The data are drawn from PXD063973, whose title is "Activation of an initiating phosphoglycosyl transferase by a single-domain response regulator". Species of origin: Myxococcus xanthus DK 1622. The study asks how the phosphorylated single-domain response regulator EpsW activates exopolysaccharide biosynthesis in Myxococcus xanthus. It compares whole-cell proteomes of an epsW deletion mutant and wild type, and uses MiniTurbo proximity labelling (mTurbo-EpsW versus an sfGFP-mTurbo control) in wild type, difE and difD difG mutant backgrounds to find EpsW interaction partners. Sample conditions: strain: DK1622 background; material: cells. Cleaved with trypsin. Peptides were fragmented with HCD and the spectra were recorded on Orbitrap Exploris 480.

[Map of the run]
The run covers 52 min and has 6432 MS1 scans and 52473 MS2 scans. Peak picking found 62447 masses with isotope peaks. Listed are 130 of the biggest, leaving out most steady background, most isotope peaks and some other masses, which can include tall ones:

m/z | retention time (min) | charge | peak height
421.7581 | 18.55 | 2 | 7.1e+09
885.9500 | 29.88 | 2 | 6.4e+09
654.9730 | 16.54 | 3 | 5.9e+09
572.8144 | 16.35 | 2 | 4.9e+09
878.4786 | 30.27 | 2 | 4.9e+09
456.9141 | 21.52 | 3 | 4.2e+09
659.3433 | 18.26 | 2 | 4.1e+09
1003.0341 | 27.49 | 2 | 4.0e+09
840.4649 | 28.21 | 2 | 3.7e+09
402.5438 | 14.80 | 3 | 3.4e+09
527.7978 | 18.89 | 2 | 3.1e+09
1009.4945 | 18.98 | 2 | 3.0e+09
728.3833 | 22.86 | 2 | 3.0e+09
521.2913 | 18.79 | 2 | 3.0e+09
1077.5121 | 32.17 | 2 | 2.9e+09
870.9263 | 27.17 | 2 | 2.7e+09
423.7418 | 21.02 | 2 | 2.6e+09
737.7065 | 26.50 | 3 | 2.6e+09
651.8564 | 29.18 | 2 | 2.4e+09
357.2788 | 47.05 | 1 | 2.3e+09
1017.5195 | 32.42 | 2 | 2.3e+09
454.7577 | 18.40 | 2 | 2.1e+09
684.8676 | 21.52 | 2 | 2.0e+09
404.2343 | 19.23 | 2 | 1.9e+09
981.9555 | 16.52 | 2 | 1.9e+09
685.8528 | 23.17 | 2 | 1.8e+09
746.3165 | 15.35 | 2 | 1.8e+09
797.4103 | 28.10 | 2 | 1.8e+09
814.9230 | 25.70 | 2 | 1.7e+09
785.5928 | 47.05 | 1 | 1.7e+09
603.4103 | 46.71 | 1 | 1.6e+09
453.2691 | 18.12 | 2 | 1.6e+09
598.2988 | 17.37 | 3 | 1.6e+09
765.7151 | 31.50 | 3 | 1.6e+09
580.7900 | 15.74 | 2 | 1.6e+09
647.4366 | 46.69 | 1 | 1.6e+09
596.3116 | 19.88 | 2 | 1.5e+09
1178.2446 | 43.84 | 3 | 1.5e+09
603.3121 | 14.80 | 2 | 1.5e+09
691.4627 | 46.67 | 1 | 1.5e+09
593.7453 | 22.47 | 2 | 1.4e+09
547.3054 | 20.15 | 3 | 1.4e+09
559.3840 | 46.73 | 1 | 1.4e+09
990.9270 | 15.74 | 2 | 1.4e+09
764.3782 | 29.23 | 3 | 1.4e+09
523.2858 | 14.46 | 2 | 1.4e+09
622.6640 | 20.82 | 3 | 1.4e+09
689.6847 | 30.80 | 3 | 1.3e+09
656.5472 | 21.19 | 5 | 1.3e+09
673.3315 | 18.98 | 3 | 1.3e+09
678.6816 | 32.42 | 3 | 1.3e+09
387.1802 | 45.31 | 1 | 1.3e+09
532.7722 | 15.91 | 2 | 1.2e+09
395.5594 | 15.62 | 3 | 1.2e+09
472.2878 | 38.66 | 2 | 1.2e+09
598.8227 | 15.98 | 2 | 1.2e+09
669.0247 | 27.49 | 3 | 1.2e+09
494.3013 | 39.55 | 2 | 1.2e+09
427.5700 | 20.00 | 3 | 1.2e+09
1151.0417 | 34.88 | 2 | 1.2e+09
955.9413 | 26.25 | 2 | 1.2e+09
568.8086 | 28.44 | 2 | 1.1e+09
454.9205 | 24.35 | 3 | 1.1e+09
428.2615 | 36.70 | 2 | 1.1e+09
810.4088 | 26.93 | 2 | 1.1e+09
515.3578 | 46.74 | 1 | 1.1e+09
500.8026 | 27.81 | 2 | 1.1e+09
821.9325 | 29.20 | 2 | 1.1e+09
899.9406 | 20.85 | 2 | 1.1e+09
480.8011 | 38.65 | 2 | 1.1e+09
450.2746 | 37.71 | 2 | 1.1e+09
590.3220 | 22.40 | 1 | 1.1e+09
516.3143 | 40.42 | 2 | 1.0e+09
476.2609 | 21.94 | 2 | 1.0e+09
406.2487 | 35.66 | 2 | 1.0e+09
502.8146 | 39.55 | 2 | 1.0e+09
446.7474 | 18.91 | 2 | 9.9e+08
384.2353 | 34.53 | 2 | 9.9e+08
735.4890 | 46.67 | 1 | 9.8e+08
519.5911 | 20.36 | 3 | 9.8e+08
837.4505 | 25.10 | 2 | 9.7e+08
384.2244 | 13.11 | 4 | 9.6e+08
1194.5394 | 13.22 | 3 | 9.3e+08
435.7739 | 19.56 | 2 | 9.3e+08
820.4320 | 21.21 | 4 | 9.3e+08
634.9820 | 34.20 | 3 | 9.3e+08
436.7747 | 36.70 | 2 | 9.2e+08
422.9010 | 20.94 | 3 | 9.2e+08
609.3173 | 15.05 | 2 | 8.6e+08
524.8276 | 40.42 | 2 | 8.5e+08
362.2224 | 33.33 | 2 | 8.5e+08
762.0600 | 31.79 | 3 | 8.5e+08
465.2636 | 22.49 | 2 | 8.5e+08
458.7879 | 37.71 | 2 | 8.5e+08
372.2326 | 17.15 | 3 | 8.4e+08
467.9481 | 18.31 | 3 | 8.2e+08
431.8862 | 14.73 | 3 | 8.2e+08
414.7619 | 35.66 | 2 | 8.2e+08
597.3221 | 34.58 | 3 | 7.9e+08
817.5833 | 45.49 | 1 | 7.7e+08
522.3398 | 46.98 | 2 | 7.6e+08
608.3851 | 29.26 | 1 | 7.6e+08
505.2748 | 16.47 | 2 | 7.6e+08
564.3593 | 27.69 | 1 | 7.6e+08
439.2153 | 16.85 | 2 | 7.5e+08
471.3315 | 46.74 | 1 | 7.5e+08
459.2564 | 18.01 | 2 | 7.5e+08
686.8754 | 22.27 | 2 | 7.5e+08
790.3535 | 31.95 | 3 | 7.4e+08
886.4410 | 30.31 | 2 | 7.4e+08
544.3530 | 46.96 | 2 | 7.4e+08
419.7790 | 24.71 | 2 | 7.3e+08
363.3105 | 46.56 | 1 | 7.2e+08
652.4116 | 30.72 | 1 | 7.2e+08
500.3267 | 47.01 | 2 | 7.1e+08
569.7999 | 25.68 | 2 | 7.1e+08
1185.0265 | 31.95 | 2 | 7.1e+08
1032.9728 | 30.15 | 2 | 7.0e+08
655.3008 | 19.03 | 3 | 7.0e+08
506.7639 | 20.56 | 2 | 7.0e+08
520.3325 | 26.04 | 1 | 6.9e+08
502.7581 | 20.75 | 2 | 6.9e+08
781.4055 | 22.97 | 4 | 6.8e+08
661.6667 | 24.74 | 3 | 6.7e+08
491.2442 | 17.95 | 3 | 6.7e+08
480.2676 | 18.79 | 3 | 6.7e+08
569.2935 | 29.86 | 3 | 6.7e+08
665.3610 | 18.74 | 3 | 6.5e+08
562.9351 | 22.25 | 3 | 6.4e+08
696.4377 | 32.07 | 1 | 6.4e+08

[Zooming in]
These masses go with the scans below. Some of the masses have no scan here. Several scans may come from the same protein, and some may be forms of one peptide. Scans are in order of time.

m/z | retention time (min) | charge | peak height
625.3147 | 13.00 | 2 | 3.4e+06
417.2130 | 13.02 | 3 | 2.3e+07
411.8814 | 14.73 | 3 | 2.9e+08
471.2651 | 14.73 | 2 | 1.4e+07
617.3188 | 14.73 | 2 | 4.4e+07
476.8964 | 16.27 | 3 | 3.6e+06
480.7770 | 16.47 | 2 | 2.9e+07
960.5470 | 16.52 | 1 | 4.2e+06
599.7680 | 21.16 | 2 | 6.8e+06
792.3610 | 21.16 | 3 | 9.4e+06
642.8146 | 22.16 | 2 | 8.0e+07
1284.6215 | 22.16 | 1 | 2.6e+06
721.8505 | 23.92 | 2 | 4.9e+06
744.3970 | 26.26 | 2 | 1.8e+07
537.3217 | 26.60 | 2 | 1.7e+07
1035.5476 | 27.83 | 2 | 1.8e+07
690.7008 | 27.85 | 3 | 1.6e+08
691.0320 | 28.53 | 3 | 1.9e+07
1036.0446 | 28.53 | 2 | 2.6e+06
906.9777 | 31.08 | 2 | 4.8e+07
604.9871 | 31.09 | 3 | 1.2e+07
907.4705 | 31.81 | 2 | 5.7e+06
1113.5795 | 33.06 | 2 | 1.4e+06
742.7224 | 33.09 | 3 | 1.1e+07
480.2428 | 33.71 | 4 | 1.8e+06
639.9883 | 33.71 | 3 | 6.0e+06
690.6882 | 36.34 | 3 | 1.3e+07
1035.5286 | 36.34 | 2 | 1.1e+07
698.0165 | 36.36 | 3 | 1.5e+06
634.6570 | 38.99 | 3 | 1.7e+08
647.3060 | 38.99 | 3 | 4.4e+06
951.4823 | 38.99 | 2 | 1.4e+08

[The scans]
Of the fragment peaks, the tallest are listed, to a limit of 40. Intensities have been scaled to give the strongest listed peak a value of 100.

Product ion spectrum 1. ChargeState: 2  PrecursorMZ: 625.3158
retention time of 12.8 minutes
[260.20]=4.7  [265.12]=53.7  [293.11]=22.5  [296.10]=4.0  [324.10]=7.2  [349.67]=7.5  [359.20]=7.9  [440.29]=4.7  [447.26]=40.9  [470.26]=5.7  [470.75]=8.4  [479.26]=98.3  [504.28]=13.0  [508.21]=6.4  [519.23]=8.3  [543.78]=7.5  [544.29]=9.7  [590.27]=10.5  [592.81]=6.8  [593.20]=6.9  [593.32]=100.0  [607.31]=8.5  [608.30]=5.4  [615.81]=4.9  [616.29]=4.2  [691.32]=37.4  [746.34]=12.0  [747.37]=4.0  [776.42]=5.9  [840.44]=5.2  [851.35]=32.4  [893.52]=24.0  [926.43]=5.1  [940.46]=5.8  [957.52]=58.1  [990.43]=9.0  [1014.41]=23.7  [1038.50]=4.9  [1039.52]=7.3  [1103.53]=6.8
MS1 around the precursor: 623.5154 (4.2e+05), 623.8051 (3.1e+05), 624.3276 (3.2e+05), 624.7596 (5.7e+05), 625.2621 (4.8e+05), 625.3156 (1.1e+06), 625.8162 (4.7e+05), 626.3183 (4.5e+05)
Matches: {"YEPAREPM[Oxidation]LK": "99%"}
Ions assigned: y2 (260.20); a2 (265.12); b2 (293.11); y4-CH4SO (440.29); y8-CH4SO++ (447.26); y8-H2O++ (470.26); y8-NH3++ (470.75); y8++ (479.26); y4 (504.28); y9++ (543.78); y9++ M+1 (544.29); p-CH4SO++ (593.32); y5-NH3 (616.29); b6 (746.34); y8-CH4SO (893.52); b8-CH4SO (926.43); y8 (957.52); b8 (990.43); b9-CH4SO (1039.52); b9 (1103.53)

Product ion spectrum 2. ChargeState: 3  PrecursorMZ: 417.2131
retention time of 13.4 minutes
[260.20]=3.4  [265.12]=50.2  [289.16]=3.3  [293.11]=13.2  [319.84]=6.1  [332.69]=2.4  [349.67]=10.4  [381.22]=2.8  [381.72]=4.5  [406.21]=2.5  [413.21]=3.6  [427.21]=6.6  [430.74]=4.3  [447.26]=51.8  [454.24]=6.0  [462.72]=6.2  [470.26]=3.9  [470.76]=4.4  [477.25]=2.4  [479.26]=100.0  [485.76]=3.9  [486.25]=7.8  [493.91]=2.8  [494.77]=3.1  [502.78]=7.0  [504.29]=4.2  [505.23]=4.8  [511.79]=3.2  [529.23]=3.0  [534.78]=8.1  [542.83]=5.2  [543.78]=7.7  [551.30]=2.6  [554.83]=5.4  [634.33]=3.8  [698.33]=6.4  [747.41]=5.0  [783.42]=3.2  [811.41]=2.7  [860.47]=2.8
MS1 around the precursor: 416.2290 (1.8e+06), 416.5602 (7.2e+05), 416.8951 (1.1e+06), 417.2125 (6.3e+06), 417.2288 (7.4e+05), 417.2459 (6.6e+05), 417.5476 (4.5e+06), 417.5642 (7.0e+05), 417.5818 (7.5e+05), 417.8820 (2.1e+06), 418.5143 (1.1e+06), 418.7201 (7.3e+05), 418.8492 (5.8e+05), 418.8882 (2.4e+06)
Same neutral mass as scan 1, at another charge. Shared peaks include that scan's b2, y2, y4, y8++ and y9++.
Matches: {"YEPAREPM[Oxidation]LK": "99%"}
Ions assigned: y2 (260.20); a2 (265.12); b2 (293.11); y8+++ (319.84); y7++ (430.74); y8-CH4SO++ (447.26); int(EPAR) (454.24); y8-H2O++ (470.26); y8-H2O++ M+1 (470.76); y8++ (479.26); y4 (504.29); y9-CH4SO++ (511.79); y9-H2O++ (534.78); y9++ (543.78); int(PAREPM[Oxidation]) (698.33); y7 (860.47)

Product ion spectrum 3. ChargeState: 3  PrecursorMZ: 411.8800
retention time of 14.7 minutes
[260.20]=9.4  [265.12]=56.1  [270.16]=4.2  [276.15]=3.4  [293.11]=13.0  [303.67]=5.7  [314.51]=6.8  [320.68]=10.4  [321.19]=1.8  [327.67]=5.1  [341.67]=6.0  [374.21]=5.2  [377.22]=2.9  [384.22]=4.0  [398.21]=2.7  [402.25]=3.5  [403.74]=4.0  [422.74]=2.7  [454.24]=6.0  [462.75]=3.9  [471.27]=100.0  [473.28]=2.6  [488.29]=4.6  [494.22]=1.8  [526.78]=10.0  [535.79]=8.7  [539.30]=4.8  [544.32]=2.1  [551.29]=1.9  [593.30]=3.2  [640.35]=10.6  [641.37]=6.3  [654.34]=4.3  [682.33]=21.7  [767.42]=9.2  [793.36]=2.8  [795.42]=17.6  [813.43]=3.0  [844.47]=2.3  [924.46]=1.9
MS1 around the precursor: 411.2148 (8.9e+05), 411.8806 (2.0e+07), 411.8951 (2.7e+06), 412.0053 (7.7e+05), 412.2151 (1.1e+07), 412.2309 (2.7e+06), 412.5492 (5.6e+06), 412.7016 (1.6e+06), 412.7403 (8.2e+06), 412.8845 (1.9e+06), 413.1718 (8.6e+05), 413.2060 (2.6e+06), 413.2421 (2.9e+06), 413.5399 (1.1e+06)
Relative to scan 1, the neutral mass is about 16.00 Da lighter. Recurring here: scan 1's b2 and y2. Moved by the same mass, divided by the ion's charge: that scan's y4 to 488.29, y8++ to 471.27, y9++ to 535.79.
Matches: {"YEPAREPMLK": "99%"}
Ions assigned: y2 (260.20); a2 (265.12); b2 (293.11); y8+++ (314.51); y3-NH3 (374.21); y7++ (422.74); int(EPAR) (454.24); y8-NH3++ (462.75); y8++ (471.27); y4 (488.29); y9-H2O++ (526.78); y9++ (535.79); int(PAREP) (551.29); int(PAREPM) (682.33); y7 (844.47)
Probable second peptide in the scan: DIQHVPAVQAR/3 at m/z 411.89, with y4 (473.28); y5 (544.32); b5 (593.30); y6 (641.37)

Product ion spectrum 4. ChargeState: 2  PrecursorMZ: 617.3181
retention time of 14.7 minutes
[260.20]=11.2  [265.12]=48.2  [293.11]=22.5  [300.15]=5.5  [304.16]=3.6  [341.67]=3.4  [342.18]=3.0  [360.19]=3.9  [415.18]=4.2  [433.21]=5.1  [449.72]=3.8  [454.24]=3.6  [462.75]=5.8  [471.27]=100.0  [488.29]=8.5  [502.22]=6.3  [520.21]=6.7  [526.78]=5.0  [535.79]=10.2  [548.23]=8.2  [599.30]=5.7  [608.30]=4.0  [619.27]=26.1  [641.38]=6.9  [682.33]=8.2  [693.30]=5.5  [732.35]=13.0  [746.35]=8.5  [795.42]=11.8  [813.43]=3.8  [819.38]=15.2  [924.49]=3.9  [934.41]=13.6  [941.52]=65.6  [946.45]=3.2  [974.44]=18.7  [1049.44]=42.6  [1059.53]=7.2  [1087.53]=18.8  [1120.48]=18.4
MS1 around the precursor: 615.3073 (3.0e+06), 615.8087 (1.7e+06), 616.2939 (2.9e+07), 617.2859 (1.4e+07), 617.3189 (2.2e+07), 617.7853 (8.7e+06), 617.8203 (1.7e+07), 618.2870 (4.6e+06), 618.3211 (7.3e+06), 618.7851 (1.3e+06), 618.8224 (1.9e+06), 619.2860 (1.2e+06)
Same neutral mass as scan 3, in a different charge state and at about the same time. Recurring here: scan 3's b2, y2, y4, y8++ and y9++.
Matches: {"YEPAREPMLK": "99%"}
Ions assigned: y2 (260.20); a2 (265.12); b2 (293.11); int(EPAR) (454.24); y8-NH3++ (462.75); y8++ (471.27); y4 (488.29); y9-H2O++ (526.78); y9++ (535.79); int(PAREPM) (682.33); b6 (746.35); y8-NH3 (924.49); y8 (941.52); a8 (946.45); b8 (974.44); a9 (1059.53); b9 (1087.53)
Probable second peptide in the scan: LADDSLADEER/2 at m/z 617.28, with b3 (300.15); y2 (304.16); b4 (415.18); y3 (433.21); b5 (502.22); y4 (548.23); y5 (619.27); y6 (732.35); y7 (819.38); y8 (934.41); y9 (1049.44); y10 (1120.48)

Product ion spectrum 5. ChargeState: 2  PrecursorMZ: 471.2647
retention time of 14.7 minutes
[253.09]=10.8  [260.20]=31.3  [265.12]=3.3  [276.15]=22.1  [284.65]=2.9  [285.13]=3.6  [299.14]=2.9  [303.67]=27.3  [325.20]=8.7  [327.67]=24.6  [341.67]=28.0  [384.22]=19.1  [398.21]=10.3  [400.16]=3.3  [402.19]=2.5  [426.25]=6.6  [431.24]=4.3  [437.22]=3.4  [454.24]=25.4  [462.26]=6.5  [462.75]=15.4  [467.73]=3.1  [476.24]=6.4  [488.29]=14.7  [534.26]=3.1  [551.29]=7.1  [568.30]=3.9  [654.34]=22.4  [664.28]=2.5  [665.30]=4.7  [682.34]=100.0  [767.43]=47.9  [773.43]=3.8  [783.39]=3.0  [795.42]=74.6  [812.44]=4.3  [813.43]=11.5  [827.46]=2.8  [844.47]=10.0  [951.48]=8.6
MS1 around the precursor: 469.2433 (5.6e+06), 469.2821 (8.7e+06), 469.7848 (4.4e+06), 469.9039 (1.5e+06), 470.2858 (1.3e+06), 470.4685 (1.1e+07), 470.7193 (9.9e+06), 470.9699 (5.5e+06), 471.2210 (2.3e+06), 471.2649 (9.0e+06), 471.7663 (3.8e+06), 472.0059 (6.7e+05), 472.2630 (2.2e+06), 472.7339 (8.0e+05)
Against scan 3, the neutral mass is about 292.10 Da lighter. The two peak together, so the shorter may have broken off the longer in the ion source. Shared peaks include scan 3's y2, y4 and y7.
Matches: {"PAREPMLK": "99%"}
Ions assigned: y2 (260.20); b5++ (276.15); b3 (325.20); b6++ (341.67); b7++ (398.21); a4 (426.25); b4-NH3 (437.22); b4 (454.24); p-H2O++ (462.26); p-NH3++ (462.75); y4 (488.29); b5 (551.29); a6 (654.34); b6 (682.34); a7 (767.43); y6 (773.43); b7 (795.42); y7 (844.47)

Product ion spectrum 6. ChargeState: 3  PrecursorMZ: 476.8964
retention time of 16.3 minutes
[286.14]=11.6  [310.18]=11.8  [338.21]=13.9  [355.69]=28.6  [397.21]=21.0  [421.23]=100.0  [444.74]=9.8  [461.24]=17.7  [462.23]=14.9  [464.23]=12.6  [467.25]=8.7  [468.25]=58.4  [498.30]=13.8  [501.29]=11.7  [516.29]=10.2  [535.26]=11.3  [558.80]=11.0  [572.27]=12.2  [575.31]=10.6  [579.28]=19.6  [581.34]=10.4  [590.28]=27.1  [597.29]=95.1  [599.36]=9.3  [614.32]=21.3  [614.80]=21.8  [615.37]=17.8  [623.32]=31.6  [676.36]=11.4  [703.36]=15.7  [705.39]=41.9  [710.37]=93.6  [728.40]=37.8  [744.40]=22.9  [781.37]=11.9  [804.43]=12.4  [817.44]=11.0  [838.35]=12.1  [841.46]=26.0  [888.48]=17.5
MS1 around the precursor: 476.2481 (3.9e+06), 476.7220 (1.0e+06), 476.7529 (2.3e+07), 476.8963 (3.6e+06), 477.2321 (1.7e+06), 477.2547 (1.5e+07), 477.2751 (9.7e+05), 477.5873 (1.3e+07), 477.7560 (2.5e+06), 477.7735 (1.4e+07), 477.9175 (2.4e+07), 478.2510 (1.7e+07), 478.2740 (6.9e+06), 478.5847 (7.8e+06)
Matches: {"AEGGFSVEGYREK": "55%"}
Ions assigned: y11++ (614.80); y6 (781.37)

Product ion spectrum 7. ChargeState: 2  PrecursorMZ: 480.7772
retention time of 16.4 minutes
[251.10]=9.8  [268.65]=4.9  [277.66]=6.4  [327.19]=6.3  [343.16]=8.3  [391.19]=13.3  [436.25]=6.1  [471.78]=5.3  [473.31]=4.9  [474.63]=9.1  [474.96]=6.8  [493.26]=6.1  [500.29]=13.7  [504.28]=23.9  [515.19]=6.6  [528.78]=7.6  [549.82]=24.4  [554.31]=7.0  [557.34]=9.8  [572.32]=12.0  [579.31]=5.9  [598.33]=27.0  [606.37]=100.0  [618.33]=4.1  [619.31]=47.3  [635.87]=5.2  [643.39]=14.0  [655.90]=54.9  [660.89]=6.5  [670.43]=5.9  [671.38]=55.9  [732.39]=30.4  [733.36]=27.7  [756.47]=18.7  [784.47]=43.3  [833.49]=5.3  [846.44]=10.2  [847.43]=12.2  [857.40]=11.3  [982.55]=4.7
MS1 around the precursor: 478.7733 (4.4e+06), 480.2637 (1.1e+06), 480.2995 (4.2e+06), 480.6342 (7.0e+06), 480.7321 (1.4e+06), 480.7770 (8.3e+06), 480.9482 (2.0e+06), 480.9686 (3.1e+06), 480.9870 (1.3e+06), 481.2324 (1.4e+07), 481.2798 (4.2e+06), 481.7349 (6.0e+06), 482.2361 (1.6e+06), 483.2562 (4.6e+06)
Matches: {"RVQTSVLSA": "95%"}
Ions assigned: b5-H2O++ (277.66); b6-H2O++ (327.19); b8++ (436.25); p-H2O++ (471.78); b5-H2O (554.31); b5 (572.32); a6 (643.39); b6 (671.38); a7 (756.47); b7 (784.47)

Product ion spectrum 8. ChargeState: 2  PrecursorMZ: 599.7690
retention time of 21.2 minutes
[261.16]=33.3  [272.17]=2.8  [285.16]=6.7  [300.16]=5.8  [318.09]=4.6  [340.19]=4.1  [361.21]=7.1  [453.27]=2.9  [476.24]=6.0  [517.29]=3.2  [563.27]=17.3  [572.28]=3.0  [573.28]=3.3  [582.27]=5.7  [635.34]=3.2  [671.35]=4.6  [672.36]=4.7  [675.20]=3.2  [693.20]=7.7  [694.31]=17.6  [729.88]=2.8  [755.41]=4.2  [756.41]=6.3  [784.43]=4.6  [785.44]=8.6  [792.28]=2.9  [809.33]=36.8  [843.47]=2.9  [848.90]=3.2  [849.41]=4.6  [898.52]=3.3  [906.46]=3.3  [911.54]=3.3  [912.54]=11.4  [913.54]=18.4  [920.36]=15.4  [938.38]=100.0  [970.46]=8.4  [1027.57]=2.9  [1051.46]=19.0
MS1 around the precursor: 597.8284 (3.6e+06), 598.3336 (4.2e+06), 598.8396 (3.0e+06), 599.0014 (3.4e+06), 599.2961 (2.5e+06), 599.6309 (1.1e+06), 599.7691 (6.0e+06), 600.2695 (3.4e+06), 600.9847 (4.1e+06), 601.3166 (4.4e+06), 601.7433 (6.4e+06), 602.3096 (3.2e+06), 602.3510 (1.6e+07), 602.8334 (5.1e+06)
Matches: {"FLEDMSDDVK": "99%"}
Ions assigned: b2 (261.16); int(SDD) (318.09); y3 (361.21); y4 (476.24); y5 (563.27); y6 (694.31); y7 (809.33); y8-H2O (920.36); y8 (938.38); y9 (1051.46)

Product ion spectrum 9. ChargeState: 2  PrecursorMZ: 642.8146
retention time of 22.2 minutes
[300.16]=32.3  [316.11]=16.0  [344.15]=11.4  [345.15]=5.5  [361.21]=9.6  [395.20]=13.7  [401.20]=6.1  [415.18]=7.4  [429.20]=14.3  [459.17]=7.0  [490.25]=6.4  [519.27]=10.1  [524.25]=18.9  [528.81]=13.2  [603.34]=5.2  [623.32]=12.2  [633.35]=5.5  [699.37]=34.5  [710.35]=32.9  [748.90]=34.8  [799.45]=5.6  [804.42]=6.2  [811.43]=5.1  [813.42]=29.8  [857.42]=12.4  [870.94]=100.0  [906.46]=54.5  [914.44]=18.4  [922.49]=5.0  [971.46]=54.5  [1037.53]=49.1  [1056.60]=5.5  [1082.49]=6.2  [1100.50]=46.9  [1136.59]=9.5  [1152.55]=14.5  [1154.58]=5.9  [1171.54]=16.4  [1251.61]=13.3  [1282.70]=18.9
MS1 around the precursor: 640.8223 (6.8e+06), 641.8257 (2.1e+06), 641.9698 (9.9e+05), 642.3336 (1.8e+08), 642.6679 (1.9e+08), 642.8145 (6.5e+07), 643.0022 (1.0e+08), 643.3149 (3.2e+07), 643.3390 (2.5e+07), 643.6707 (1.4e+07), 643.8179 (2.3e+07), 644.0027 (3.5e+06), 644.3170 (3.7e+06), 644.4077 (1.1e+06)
Matches: {"LAEGGFSVEGYR": "99%"}
Ions assigned: y3 (395.20); y4 (524.25); y5 (623.32); y6 (710.35); y7 (857.42); y8 (914.44); y9 (971.46); y10-H2O (1082.49); y10 (1100.50); y11 (1171.54)

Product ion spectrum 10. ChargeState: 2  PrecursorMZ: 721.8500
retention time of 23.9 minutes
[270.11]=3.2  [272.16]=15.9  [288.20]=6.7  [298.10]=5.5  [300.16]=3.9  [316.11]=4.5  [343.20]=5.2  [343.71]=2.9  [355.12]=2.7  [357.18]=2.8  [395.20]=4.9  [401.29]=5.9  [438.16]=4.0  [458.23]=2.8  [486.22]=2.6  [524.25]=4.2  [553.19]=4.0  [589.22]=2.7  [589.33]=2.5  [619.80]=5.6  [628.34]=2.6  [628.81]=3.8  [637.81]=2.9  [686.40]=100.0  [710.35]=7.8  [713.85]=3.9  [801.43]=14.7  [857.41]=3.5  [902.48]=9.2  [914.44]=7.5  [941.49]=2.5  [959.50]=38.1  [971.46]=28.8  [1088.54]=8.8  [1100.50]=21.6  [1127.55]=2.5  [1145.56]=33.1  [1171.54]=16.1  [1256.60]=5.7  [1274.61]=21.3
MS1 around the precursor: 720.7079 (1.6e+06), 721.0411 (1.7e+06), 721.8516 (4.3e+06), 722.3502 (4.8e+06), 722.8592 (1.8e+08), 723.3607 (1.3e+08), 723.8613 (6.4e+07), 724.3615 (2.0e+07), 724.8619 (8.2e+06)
Compared with scan 9, this peptide measures about 158.07 Da heavier. Shared peaks include that scan's y3, y4, y6, y7, y8, y9, y10 and y11.
Matches: {"SALAEGGFSVEGYR": "99%"}
Ions assigned: b3 (272.16); b4 (343.20); y3 (395.20); y4 (524.25); y6 (710.35); y7 (857.41); y8 (914.44); y9 (971.46); y10 (1100.50); y11 (1171.54)

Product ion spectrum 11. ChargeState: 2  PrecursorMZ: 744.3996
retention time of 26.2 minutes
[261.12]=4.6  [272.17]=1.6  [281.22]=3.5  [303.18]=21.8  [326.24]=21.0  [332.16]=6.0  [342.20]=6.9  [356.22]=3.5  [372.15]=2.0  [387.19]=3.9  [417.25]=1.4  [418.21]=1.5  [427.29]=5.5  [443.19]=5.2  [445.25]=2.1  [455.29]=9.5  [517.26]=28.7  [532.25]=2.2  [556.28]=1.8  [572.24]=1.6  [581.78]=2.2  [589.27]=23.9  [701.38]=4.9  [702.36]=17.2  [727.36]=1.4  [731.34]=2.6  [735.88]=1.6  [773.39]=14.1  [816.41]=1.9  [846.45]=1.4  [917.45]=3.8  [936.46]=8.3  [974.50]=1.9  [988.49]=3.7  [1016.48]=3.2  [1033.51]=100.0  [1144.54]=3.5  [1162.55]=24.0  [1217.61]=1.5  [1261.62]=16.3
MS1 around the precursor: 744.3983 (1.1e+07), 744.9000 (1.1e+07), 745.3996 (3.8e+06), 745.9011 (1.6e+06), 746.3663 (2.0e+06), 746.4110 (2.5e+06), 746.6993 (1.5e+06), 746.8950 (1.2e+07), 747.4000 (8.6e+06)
Matches: {"LLVEPYALGNDQR": "99%"}
Ions assigned: int(PY) (261.12); y2 (303.18); b3 (326.24); int(PYA) (332.16); int(LVE) (342.20); y3 (418.21); a4 (427.29); int(PYAL) (445.25); b4 (455.29); y9++ (517.26); y4 (532.25); y5-NH3 (572.24); y10++ (581.78); y5 (589.27); y6 (702.36); p-NH3++ (735.88); y7 (773.39); y8 (936.46); y9-NH3 (1016.48); y9 (1033.51); y10-H2O (1144.54); y10 (1162.55); y11 (1261.62)

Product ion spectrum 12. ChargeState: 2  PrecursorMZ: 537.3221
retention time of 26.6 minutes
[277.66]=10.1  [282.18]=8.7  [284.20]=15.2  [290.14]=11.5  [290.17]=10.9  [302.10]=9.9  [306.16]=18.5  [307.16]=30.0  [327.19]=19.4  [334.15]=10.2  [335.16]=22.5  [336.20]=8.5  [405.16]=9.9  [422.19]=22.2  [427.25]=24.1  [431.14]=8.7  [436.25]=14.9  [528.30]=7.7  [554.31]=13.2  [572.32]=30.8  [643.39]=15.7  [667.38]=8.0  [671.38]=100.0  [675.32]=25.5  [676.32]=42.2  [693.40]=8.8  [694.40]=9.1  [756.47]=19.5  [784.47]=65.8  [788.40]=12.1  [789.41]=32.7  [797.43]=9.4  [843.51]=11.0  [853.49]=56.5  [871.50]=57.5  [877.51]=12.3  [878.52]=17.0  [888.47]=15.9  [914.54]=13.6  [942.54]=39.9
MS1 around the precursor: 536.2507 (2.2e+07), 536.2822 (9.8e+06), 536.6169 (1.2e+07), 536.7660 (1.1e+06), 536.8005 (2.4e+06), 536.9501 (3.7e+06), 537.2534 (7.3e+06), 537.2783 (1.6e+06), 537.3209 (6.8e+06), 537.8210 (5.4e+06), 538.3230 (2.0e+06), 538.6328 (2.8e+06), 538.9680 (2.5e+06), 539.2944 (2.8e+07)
Against scan 7, the neutral mass is about 113.09 Da heavier. Recurring here: scan 7's b5, b6, b7 and b8++.
Matches: {"RVQTSVLSAL": "98%"}
Ions assigned: b5-H2O++ (277.66); y3 (290.17); b6-H2O++ (327.19); b6++ (336.20); b8-H2O++ (427.25); b8++ (436.25); b5-H2O (554.31); b5 (572.32); a6 (643.39); b6 (671.38); a7 (756.47); b7 (784.47); a8 (843.51); b8-H2O (853.49); b8 (871.50); a9 (914.54); b9 (942.54)

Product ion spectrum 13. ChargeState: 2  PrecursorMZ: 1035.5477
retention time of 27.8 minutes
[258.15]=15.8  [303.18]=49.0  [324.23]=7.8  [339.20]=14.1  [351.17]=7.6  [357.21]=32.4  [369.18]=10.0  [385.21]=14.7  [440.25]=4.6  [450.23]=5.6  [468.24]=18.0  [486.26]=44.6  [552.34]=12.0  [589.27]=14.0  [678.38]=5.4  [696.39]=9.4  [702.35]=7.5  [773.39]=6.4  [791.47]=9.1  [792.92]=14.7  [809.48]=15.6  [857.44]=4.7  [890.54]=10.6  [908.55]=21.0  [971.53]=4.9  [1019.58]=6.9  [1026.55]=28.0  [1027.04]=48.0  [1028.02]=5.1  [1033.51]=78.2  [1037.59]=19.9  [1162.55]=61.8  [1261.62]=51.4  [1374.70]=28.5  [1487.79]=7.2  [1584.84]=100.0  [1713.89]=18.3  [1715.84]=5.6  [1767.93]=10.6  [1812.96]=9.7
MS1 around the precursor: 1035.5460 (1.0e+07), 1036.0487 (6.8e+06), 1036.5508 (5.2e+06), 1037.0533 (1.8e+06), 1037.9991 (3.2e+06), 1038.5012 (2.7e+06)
Against scan 11, the neutral mass is about 582.30 Da heavier. Recurring here: scan 11's y2, y5, y6, y7, y9, y10 and y11. Shifted by that mass: scan 11's b3 to 908.55 (b8 here), b4 to 1037.59 (b9 here).
Matches: {"EKVEPLLVEPYALGNDQR": "99%"}
Ions assigned: b2 (258.15); y2 (303.18); int(PLL) (324.23); b3-H2O (339.20); b3 (357.21); b4-H2O (468.24); b4 (486.26); int(PLLVE) (552.34); y5 (589.27); b6-H2O (678.38); b6 (696.39); y6 (702.35); y7 (773.39); b7-H2O (791.47); y14++ (792.92); b7 (809.48); y15++ (857.44); b8-H2O (890.54); b8 (908.55); b9-H2O (1019.58); p-H2O++ (1026.55); p-NH3++ (1027.04); y9 (1033.51); b9 (1037.59); y10 (1162.55); y11 (1261.62); y12 (1374.70); y13 (1487.79); y14 (1584.84); y15 (1713.89); b16 (1767.93); y16 (1812.96)

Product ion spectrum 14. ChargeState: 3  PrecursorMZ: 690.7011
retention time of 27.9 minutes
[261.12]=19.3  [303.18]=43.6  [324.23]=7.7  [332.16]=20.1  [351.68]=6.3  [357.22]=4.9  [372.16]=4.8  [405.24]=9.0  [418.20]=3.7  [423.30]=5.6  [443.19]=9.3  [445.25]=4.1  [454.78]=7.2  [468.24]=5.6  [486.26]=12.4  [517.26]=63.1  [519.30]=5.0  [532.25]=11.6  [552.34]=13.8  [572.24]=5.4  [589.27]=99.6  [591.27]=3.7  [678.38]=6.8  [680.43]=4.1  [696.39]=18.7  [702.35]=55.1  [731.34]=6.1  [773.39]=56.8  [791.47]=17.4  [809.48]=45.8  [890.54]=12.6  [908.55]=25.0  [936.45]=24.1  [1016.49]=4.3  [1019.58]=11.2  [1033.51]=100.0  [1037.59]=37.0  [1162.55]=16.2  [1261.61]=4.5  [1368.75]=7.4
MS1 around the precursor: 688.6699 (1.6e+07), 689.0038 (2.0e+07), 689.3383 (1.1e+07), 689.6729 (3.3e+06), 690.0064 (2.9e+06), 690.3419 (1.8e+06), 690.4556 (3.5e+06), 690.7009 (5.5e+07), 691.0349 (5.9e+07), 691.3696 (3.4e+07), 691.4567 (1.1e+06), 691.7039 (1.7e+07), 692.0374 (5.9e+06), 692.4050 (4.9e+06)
The same neutral mass as scan 13, in a different charge state and at about the same time. The peaks in common include that scan's b9, y2, y5, y6, y7, y9, y10 and y11.
Matches: {"EKVEPLLVEPYALGNDQR": "99%"}
Ions assigned: int(PY) (261.12); y2 (303.18); int(PLL) (324.23); int(PYA) (332.16); y6++ (351.68); b3 (357.22); b7++ (405.24); y3 (418.20); int(PLLV) (423.30); int(PYAL) (445.25); b8++ (454.78); b4-H2O (468.24); b4 (486.26); y9++ (517.26); b9++ (519.30); y4 (532.25); int(PLLVE) (552.34); y5-NH3 (572.24); y5 (589.27); b6-H2O (678.38); b6 (696.39); y6 (702.35); y7 (773.39); b7-H2O (791.47); b7 (809.48); b8-H2O (890.54); b8 (908.55); y8 (936.45); y9-NH3 (1016.49); b9-H2O (1019.58); y9 (1033.51); b9 (1037.59); y10 (1162.55); y11 (1261.61); b12 (1368.75)

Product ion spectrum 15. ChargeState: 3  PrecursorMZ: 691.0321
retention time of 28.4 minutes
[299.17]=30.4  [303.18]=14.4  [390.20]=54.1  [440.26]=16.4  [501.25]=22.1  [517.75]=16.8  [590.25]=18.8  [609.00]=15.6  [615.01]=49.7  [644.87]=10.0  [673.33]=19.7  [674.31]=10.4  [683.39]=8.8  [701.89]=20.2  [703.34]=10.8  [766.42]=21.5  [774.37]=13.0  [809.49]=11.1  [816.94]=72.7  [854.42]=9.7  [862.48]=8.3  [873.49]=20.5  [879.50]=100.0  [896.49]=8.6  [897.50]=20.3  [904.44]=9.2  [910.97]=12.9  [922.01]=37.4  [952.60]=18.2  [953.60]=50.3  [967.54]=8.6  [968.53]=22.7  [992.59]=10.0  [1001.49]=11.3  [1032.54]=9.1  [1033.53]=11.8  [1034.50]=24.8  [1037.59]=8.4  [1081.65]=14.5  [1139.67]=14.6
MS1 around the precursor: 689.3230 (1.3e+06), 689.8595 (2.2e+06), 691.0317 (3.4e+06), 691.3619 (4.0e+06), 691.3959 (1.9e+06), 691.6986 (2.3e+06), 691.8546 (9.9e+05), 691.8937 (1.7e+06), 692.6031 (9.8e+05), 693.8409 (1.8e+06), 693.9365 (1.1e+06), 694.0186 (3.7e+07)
Matches: {"GGNPLTENYSVLRPEVLGR": "90%"}
Ions assigned: y16+++ (615.01); y11++ (644.87); y12++ (701.89); y13++ (766.42); y14++ (816.94); y15++ (873.49); y16++ (922.01)

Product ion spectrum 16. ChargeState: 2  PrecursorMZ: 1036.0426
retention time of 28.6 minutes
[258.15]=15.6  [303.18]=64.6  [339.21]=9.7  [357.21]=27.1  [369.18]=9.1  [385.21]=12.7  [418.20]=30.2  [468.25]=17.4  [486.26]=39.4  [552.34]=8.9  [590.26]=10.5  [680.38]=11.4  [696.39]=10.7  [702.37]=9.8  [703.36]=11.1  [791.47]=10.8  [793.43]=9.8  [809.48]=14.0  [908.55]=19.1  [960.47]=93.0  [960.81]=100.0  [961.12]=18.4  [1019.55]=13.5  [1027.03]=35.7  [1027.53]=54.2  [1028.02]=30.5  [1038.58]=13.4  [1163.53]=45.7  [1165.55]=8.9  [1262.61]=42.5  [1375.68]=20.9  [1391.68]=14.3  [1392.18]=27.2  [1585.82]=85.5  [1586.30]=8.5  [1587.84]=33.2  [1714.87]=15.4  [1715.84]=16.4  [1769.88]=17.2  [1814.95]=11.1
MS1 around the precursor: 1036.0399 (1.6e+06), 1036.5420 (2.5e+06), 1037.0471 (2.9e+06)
Relative to scan 14, the neutral mass is about 0.99 Da heavier. Recurring here: scan 14's b3, b4, b6, b7, b8, y2 and y3. Moved by the same mass: that scan's y5 to 590.26, y10 to 1163.53, y11 to 1262.61.
Matches: {"EKVEPLLVEPYALGN[Deamidated]DQR": "95%"}
Ions assigned: b2 (258.15); y2 (303.18); b3-H2O (339.21); b3 (357.21); y3 (418.20); b4-H2O (468.25); b4 (486.26); int(PLLVE) (552.34); y5 (590.26); b6 (696.39); b7-H2O (791.47); y14++ (793.43); b7 (809.48); b8 (908.55); p-H2O++ (1027.03); p-NH3++ (1027.53); y10 (1163.53); y11 (1262.61); y12 (1375.68); y14 (1585.82); y15 (1714.87)

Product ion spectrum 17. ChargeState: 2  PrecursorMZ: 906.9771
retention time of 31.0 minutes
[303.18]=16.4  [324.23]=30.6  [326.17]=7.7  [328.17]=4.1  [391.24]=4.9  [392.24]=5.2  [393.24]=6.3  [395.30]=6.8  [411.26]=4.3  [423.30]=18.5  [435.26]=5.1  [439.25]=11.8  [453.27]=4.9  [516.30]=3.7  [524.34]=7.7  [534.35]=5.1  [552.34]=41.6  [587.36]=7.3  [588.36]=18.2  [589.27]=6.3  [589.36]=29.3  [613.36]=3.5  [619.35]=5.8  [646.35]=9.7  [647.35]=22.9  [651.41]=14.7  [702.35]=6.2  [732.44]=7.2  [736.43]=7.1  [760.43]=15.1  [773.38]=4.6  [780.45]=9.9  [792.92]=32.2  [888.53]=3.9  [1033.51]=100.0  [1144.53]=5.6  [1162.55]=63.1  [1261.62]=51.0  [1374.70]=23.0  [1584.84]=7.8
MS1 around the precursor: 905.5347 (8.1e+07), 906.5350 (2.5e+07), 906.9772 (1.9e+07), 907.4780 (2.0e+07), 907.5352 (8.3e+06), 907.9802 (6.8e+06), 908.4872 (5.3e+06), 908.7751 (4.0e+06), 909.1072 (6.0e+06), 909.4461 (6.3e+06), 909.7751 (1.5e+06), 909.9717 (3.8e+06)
Compared with scan 13, the neutral mass is about 257.14 Da lighter. The peaks in common include that scan's y6, y7, y9, y10, y11, y12, y14 and y14++. Moved by the same mass: scan 13's b6 to 439.25 (b4 here), b7 to 552.34 (b5 here), b8 to 651.41 (b6 here), b9 to 780.45 (b7 here).
Matches: {"VEPLLVEPYALGNDQR": "99%"}
Ions assigned: y2 (303.18); int(PLL) (324.23); b3 (326.17); a4 (411.26); int(PLLV) (423.30); b4 (439.25); int(EPLL) (453.27); a5 (524.34); b5 (552.34); y5 (589.27); b6 (651.41); y6 (702.35); y7 (773.38); b7 (780.45); y14++ (792.92); y9 (1033.51); y10-H2O (1144.53); y10 (1162.55); y11 (1261.62); y12 (1374.70); y14 (1584.84)

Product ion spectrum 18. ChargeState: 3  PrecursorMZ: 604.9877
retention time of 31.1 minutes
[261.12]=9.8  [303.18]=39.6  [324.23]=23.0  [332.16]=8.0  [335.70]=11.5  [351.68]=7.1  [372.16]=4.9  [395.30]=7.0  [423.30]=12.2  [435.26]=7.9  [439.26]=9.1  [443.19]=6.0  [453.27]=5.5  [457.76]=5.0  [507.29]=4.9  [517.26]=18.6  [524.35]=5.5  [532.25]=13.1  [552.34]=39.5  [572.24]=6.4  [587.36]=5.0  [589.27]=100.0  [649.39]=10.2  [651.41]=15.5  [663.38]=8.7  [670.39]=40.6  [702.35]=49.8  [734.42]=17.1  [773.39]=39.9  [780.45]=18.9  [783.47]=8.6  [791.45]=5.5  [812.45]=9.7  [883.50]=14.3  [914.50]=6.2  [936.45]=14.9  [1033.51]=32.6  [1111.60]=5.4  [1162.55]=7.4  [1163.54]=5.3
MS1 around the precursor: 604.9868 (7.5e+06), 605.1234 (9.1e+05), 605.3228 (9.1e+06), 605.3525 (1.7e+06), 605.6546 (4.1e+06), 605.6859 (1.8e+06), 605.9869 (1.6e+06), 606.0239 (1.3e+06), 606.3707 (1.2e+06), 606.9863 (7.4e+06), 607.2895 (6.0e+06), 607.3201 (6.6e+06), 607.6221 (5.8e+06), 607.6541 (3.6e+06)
The same neutral mass as scan 17, at another charge and at about the same time. Shared peaks include that scan's b6, b7, y2, y5, y6, y7, y9 and y10.
Matches: {"VEPLLVEPYALGNDQR": "99%"}
Ions assigned: int(PY) (261.12); y2 (303.18); int(PLL) (324.23); int(PYA) (332.16); y6++ (351.68); int(PLLV) (423.30); b4 (439.26); int(EPLL) (453.27); y9++ (517.26); a5 (524.35); y4 (532.25); b5 (552.34); y5-NH3 (572.24); y5 (589.27); int(PLLVEP) (649.39); b6 (651.41); y6 (702.35); y7 (773.39); b7 (780.45); y8 (936.45); y9 (1033.51); b10 (1111.60); y10 (1162.55)
Probable second peptide in the scan: HVVVIDAPTVLPEGVLR/3 at m/z 605.36, with b6 (663.38); y6 (670.39); b7 (734.42); y7 (783.47)

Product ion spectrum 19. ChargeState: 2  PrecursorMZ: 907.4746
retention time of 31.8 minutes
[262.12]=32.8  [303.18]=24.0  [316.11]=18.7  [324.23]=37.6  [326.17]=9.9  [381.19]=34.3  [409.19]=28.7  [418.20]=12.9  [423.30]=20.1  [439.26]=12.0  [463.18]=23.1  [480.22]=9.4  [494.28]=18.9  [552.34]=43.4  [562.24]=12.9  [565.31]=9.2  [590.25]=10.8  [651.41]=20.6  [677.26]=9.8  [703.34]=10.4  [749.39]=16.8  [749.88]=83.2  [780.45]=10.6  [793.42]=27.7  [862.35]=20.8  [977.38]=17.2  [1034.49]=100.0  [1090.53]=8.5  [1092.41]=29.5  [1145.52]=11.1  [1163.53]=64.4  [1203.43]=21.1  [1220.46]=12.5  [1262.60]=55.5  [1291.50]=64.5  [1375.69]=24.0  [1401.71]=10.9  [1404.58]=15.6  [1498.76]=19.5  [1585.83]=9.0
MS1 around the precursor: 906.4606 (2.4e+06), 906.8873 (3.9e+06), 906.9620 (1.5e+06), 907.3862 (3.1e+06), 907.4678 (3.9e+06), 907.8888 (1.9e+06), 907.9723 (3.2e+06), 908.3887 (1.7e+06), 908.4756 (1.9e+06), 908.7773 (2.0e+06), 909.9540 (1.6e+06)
Compared with scan 18, this peptide measures about 0.99 Da heavier. Recurring here: that scan's b4, b5, b6, b7 and y2. Moved by the same mass: that scan's y5 to 590.25, y6 to 703.34, y9 to 1034.49, y10 to 1163.53.
Matches: {"VEPLLVEPYALGN[Deamidated]DQR": "98%"}
Ions assigned: y2 (303.18); int(PLL) (324.23); b3 (326.17); y3 (418.20); int(PLLV) (423.30); b4 (439.26); b5 (552.34); y5 (590.25); b6 (651.41); y6 (703.34); b7 (780.45); y14++ (793.42); y9 (1034.49); y10-H2O (1145.52); y10 (1163.53); y11 (1262.60); y12 (1375.69); y14 (1585.83)

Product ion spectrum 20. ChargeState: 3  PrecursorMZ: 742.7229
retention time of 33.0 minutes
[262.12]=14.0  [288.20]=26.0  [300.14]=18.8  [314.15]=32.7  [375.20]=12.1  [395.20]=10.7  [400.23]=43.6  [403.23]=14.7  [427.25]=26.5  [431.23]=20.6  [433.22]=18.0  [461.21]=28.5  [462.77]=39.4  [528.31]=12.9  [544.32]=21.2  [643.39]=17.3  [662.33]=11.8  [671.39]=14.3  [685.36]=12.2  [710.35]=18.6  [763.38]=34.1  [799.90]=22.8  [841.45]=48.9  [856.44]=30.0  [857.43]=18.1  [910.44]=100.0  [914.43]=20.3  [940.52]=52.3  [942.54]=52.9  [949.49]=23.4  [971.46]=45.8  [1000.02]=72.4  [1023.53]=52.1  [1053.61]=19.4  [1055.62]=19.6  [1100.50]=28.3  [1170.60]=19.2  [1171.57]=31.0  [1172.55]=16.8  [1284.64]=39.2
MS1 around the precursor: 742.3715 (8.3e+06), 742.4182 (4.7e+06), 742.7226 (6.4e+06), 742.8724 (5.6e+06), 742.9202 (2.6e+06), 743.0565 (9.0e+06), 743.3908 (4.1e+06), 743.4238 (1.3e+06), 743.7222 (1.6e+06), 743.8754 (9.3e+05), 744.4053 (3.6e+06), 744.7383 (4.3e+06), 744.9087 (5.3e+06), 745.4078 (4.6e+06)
Relative to scan 10, this peptide measures about 783.46 Da heavier. Shared peaks include scan 10's y3, y6, y8, y9 and y10. Shifted by that mass: scan 10's b3 to 1055.62 (b10 here).
Matches: {"RVQTSVLSALAEGGFSVEGYR": "90%"}
Ions assigned: int(GGF) (262.12); y3 (395.20); b8-H2O++ (427.25); b9-H2O++ (462.77); b10++ (528.31); a6 (643.39); b6 (671.39); y6 (710.35); y8 (914.43); b9 (942.54); y9 (971.46); b10 (1055.62); y10 (1100.50); y12 (1284.64)
Probable second peptide in the scan: AQNFIFTMQDLR/2 at m/z 742.37, with y2 (288.20); b3 (314.15); b4 (461.21); y5 (662.33); y6 (763.38); y7 (910.44); y8 (1023.53); y9 (1170.60)

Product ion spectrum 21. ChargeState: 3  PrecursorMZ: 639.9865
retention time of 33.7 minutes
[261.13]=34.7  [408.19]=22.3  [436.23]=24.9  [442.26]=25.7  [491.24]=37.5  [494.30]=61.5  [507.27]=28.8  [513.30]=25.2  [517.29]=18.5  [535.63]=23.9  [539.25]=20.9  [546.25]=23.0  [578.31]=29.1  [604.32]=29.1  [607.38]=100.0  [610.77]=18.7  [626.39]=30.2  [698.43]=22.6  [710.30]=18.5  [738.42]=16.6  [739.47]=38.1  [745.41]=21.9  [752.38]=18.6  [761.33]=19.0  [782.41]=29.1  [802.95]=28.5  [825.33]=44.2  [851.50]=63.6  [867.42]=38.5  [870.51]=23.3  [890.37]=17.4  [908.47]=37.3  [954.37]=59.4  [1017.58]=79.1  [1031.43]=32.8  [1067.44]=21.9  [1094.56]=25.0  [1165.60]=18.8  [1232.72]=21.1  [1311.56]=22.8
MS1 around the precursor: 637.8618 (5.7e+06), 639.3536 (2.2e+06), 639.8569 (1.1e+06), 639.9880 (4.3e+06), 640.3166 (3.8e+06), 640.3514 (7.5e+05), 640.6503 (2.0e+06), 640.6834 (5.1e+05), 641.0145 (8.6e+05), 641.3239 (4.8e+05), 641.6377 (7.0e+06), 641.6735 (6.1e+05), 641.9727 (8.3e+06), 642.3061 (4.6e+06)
Matches: {"IPPTVVPFLEDM[Oxidation]SDDVK": "90%"}
Ions assigned: int(PPTVV) (494.30); b6 (607.38); y6 (710.30); y7-CH4SO (761.33); y7 (825.33); b8 (851.50); y8-CH4SO (890.37); y8 (954.37); y9 (1067.44); y11 (1311.56)

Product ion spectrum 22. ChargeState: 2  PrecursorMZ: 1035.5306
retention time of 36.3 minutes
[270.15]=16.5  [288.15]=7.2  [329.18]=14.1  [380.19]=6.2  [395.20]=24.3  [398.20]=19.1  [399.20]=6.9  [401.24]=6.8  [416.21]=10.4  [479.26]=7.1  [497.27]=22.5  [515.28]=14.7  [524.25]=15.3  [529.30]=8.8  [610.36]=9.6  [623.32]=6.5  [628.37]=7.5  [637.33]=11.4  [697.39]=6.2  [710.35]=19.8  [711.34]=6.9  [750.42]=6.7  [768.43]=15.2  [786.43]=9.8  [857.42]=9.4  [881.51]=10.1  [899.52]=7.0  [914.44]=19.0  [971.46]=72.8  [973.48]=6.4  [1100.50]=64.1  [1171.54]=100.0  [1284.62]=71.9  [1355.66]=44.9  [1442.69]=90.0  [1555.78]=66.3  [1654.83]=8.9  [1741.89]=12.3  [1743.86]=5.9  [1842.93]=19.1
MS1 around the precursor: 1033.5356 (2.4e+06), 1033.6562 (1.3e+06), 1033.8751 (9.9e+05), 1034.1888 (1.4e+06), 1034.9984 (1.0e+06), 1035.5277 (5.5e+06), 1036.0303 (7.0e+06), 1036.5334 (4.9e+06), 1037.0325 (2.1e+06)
Against scan 20, the neutral mass is about 156.10 Da lighter. Shared peaks include scan 20's y3, y6, y8, y9, y10 and y12. Shifted by that mass: scan 20's b6 to 515.28 (b5 here), b9 to 786.43 (b8 here), b10 to 899.52 (b9 here).
Matches: {"VQTSVLSALAEGGFSVEGYR": "99%"}
Ions assigned: int(TSV-H2O) (270.15); int(TSV) (288.15); b3 (329.18); y3 (395.20); b4-H2O (398.20); int(TSVL) (401.24); b4 (416.21); b5-H2O (497.27); b5 (515.28); y4 (524.25); b6-H2O (610.36); y5 (623.32); b6 (628.37); b7-H2O (697.39); y6 (710.35); b8-H2O (768.43); b8 (786.43); y7 (857.42); b9-H2O (881.51); b9 (899.52); y8 (914.44); y9 (971.46); y10 (1100.50); y11 (1171.54); y12 (1284.62); y13 (1355.66); y14 (1442.69); y15 (1555.78); y17 (1741.89); y18 (1842.93)

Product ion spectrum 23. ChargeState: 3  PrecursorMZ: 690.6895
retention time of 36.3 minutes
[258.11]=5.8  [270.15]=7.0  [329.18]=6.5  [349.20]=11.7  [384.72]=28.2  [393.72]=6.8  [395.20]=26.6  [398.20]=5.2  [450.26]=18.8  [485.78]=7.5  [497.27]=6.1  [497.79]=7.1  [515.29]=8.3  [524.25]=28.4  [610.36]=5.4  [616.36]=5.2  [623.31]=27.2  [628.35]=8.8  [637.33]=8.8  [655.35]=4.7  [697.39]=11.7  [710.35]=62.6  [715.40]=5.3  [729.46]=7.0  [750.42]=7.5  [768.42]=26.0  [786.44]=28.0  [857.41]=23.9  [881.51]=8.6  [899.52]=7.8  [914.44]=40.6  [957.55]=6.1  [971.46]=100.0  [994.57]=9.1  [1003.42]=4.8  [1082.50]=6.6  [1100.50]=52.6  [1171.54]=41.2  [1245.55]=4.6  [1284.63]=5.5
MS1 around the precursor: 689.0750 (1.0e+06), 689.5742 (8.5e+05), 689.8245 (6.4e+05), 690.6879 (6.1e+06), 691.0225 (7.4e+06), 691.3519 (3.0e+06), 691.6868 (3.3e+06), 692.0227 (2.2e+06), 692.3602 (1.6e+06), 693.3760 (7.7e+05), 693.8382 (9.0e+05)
The same neutral mass as scan 22, in a different charge state and at about the same time. The peaks in common include that scan's y5, y6, y7, y8, y9, y10, y11 and y12.
Matches: {"VQTSVLSALAEGGFSVEGYR": "99%"}
Ions assigned: int(AEG) (258.11); b3 (329.18); y3 (395.20); b4-H2O (398.20); b5-H2O (497.27); b5 (515.29); y4 (524.25); b6-H2O (610.36); y5 (623.31); b7-H2O (697.39); y6 (710.35); b7 (715.40); b8-H2O (768.42); b8 (786.44); y7 (857.41); b9-H2O (881.51); b9 (899.52); y8 (914.44); y9 (971.46); y10-H2O (1082.50); y10 (1100.50); y11 (1171.54); y12 (1284.63)

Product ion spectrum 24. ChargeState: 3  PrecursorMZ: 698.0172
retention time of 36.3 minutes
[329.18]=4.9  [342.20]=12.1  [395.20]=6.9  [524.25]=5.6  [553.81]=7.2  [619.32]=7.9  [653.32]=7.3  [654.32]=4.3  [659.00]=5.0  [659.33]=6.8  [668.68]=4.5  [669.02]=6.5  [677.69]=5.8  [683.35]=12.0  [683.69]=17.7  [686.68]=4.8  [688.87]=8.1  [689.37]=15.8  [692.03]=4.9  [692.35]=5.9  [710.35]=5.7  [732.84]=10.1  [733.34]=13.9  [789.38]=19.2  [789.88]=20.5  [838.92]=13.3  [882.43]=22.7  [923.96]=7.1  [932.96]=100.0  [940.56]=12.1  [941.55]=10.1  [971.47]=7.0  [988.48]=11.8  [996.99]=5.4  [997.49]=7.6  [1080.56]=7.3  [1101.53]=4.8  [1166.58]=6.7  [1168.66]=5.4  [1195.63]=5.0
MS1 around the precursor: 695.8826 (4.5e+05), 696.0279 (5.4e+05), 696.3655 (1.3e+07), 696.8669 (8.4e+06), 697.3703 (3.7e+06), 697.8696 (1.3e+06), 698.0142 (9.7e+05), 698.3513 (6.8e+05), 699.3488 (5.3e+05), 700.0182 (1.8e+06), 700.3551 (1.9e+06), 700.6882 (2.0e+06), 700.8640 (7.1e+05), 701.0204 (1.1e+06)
Compared with scan 23, this peptide measures about 21.98 Da heavier. Recurring here: scan 23's b3, y3, y4, y6 and y9.
Matches: {"VQTSVLSALAEGGFSVEGYR with a sodium ion in place of a proton (+21.982 Da) (unlocalised)": "90%"}
Ions assigned: b3 (329.18); y3 (395.20); y4 (524.25); y6 (710.35); y14++ (732.84); y14++ M+1 (733.34); y15++ (789.38); y15++ M+1 (789.88); y16++ (838.92); y17++ (882.43); y18-H2O++ (923.96); y18++ (932.96); y9 (971.47); y19-NH3++ (988.48); y19++ (996.99); y19++ M+1 (997.49)

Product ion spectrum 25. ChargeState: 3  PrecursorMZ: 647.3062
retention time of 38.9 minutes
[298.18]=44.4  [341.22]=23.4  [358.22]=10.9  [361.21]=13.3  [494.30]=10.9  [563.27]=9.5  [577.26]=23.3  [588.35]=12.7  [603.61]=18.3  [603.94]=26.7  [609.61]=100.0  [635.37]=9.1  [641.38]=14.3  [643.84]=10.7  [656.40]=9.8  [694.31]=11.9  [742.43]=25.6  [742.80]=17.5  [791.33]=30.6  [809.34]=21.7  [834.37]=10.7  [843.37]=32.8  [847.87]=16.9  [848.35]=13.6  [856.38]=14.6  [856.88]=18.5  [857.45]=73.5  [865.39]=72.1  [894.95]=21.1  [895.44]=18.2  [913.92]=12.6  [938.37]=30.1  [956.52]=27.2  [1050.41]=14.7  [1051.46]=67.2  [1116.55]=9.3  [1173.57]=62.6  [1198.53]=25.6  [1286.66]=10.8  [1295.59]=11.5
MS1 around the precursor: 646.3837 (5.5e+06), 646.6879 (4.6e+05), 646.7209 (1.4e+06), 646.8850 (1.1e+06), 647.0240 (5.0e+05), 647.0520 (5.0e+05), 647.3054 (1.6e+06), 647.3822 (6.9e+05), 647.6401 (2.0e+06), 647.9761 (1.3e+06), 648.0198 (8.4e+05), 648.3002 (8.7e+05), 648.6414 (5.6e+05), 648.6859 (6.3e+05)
Matches: no reliable match

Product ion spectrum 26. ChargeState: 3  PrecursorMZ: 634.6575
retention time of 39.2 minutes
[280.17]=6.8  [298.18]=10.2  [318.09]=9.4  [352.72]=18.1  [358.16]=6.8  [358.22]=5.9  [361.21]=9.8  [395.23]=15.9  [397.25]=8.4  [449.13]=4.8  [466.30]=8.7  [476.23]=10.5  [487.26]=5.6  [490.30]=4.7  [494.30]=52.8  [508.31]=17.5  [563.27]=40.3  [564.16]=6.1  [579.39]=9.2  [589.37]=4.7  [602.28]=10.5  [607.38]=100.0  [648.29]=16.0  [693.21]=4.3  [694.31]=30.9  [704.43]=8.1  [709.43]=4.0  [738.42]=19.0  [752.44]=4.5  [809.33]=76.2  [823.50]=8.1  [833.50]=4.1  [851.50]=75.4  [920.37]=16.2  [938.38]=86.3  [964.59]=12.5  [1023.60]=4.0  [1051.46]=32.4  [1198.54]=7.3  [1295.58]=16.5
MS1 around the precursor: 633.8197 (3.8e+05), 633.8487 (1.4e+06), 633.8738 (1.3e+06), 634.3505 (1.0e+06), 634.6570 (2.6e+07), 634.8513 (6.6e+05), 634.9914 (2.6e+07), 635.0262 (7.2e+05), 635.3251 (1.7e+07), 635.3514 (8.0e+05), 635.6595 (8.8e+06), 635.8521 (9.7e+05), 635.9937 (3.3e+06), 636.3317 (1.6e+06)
Compared with scan 21, the neutral mass is about 15.99 Da lighter. Recurring here: that scan's b6 and b8. Shifted by that mass: scan 21's y6 to 694.31, y7 to 809.33, y8 to 938.38, y9 to 1051.46, y11 to 1295.58.
Matches: {"IPPTVVPFLEDMSDDVK": "98%"}
Ions assigned: int(PTV-H2O) (280.17); int(PTV) (298.18); int(SDD) (318.09); int(LED) (358.16); int(PFL) (358.22); y3 (361.21); int(PPTV) (395.23); int(PTVV) (397.25); int(DMSD) (449.13); y4 (476.23); int(PFLE) (487.26); b5-H2O (490.30); int(PPTVV) (494.30); b5 (508.31); y5 (563.27); b6-H2O (589.37); int(PFLED) (602.28); b6 (607.38); y11++ (648.29); y6 (694.31); b7 (704.43); y7 (809.33); b8-H2O (833.50); b8 (851.50); y8-H2O (920.37); y8 (938.38); b9 (964.59); y9 (1051.46); y11 (1295.58)

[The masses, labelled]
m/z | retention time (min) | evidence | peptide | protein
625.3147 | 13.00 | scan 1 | YEPAREPM[Oxidation]LK | Conserved domain protein (Q1D783)
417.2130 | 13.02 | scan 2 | YEPAREPM[Oxidation]LK | Conserved domain protein (Q1D783)
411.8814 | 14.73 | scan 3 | YEPAREPMLK | Conserved domain protein (Q1D783)
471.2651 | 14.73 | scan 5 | PAREPMLK | Conserved domain protein (Q1D783)
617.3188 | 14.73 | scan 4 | YEPAREPMLK | Conserved domain protein (Q1D783)
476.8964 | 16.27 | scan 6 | AEGGFSVEGYREK (uncertain) | Conserved domain protein (Q1D783), if the peptide is right
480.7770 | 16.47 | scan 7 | RVQTSVLSA | Conserved domain protein (Q1D783)
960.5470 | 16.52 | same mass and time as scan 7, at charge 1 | RVQTSVLSA | Conserved domain protein (Q1D783)
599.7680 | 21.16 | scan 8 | FLEDMSDDVK | Conserved domain protein (Q1D783)
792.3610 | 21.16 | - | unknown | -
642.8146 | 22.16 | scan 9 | LAEGGFSVEGYR | Conserved domain protein (Q1D783)
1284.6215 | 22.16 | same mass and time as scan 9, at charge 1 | LAEGGFSVEGYR | Conserved domain protein (Q1D783)
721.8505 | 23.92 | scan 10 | SALAEGGFSVEGYR | Conserved domain protein (Q1D783)
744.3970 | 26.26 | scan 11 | LLVEPYALGNDQR | Conserved domain protein (Q1D783)
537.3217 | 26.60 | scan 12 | RVQTSVLSAL | Conserved domain protein (Q1D783)
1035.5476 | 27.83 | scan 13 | EKVEPLLVEPYALGNDQR | Conserved domain protein (Q1D783)
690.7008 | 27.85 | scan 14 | EKVEPLLVEPYALGNDQR | Conserved domain protein (Q1D783)
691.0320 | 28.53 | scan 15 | GGNPLTENYSVLRPEVLGR | Nicotinamidase (Q1CWC1)
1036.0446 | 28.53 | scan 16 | EKVEPLLVEPYALGN[Deamidated]DQR | Conserved domain protein (Q1D783)
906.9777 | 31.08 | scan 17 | VEPLLVEPYALGNDQR | Conserved domain protein (Q1D783)
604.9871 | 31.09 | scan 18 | VEPLLVEPYALGNDQR | Conserved domain protein (Q1D783)
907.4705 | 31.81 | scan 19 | VEPLLVEPYALGN[Deamidated]DQR | Conserved domain protein (Q1D783)
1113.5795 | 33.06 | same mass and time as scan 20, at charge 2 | RVQTSVLSALAEGGFSVEGYR | Conserved domain protein (Q1D783)
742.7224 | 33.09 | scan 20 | RVQTSVLSALAEGGFSVEGYR | Conserved domain protein (Q1D783)
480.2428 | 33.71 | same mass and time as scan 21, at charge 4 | IPPTVVPFLEDM[Oxidation]SDDVK | Conserved domain protein (Q1D783)
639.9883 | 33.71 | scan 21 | IPPTVVPFLEDM[Oxidation]SDDVK | Conserved domain protein (Q1D783)
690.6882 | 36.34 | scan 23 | VQTSVLSALAEGGFSVEGYR | Conserved domain protein (Q1D783)
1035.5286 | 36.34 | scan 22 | VQTSVLSALAEGGFSVEGYR | Conserved domain protein (Q1D783)
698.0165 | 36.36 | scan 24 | VQTSVLSALAEGGFSVEGYR, carrying a sodium ion in place of a proton (+21.982 Da) at an undetermined site | Conserved domain protein (Q1D783)
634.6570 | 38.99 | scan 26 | IPPTVVPFLEDMSDDVK | Conserved domain protein (Q1D783)
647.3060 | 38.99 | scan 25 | unknown | -
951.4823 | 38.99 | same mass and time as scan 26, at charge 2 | IPPTVVPFLEDMSDDVK | Conserved domain protein (Q1D783)

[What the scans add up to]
- Scans 1, 2, 3, 4, 5, 7, 8, 9, 10, 11, 12, 13, 14, 16, 17, 18, 19, 20, 21, 22, 23, 24 and 26: 13 peptides of Conserved domain protein (MXAN_3291, Q1D783). These scans cover residues 153-169, 181-190 and 200-238 of its 243 residues. Scan 6 may belong here too.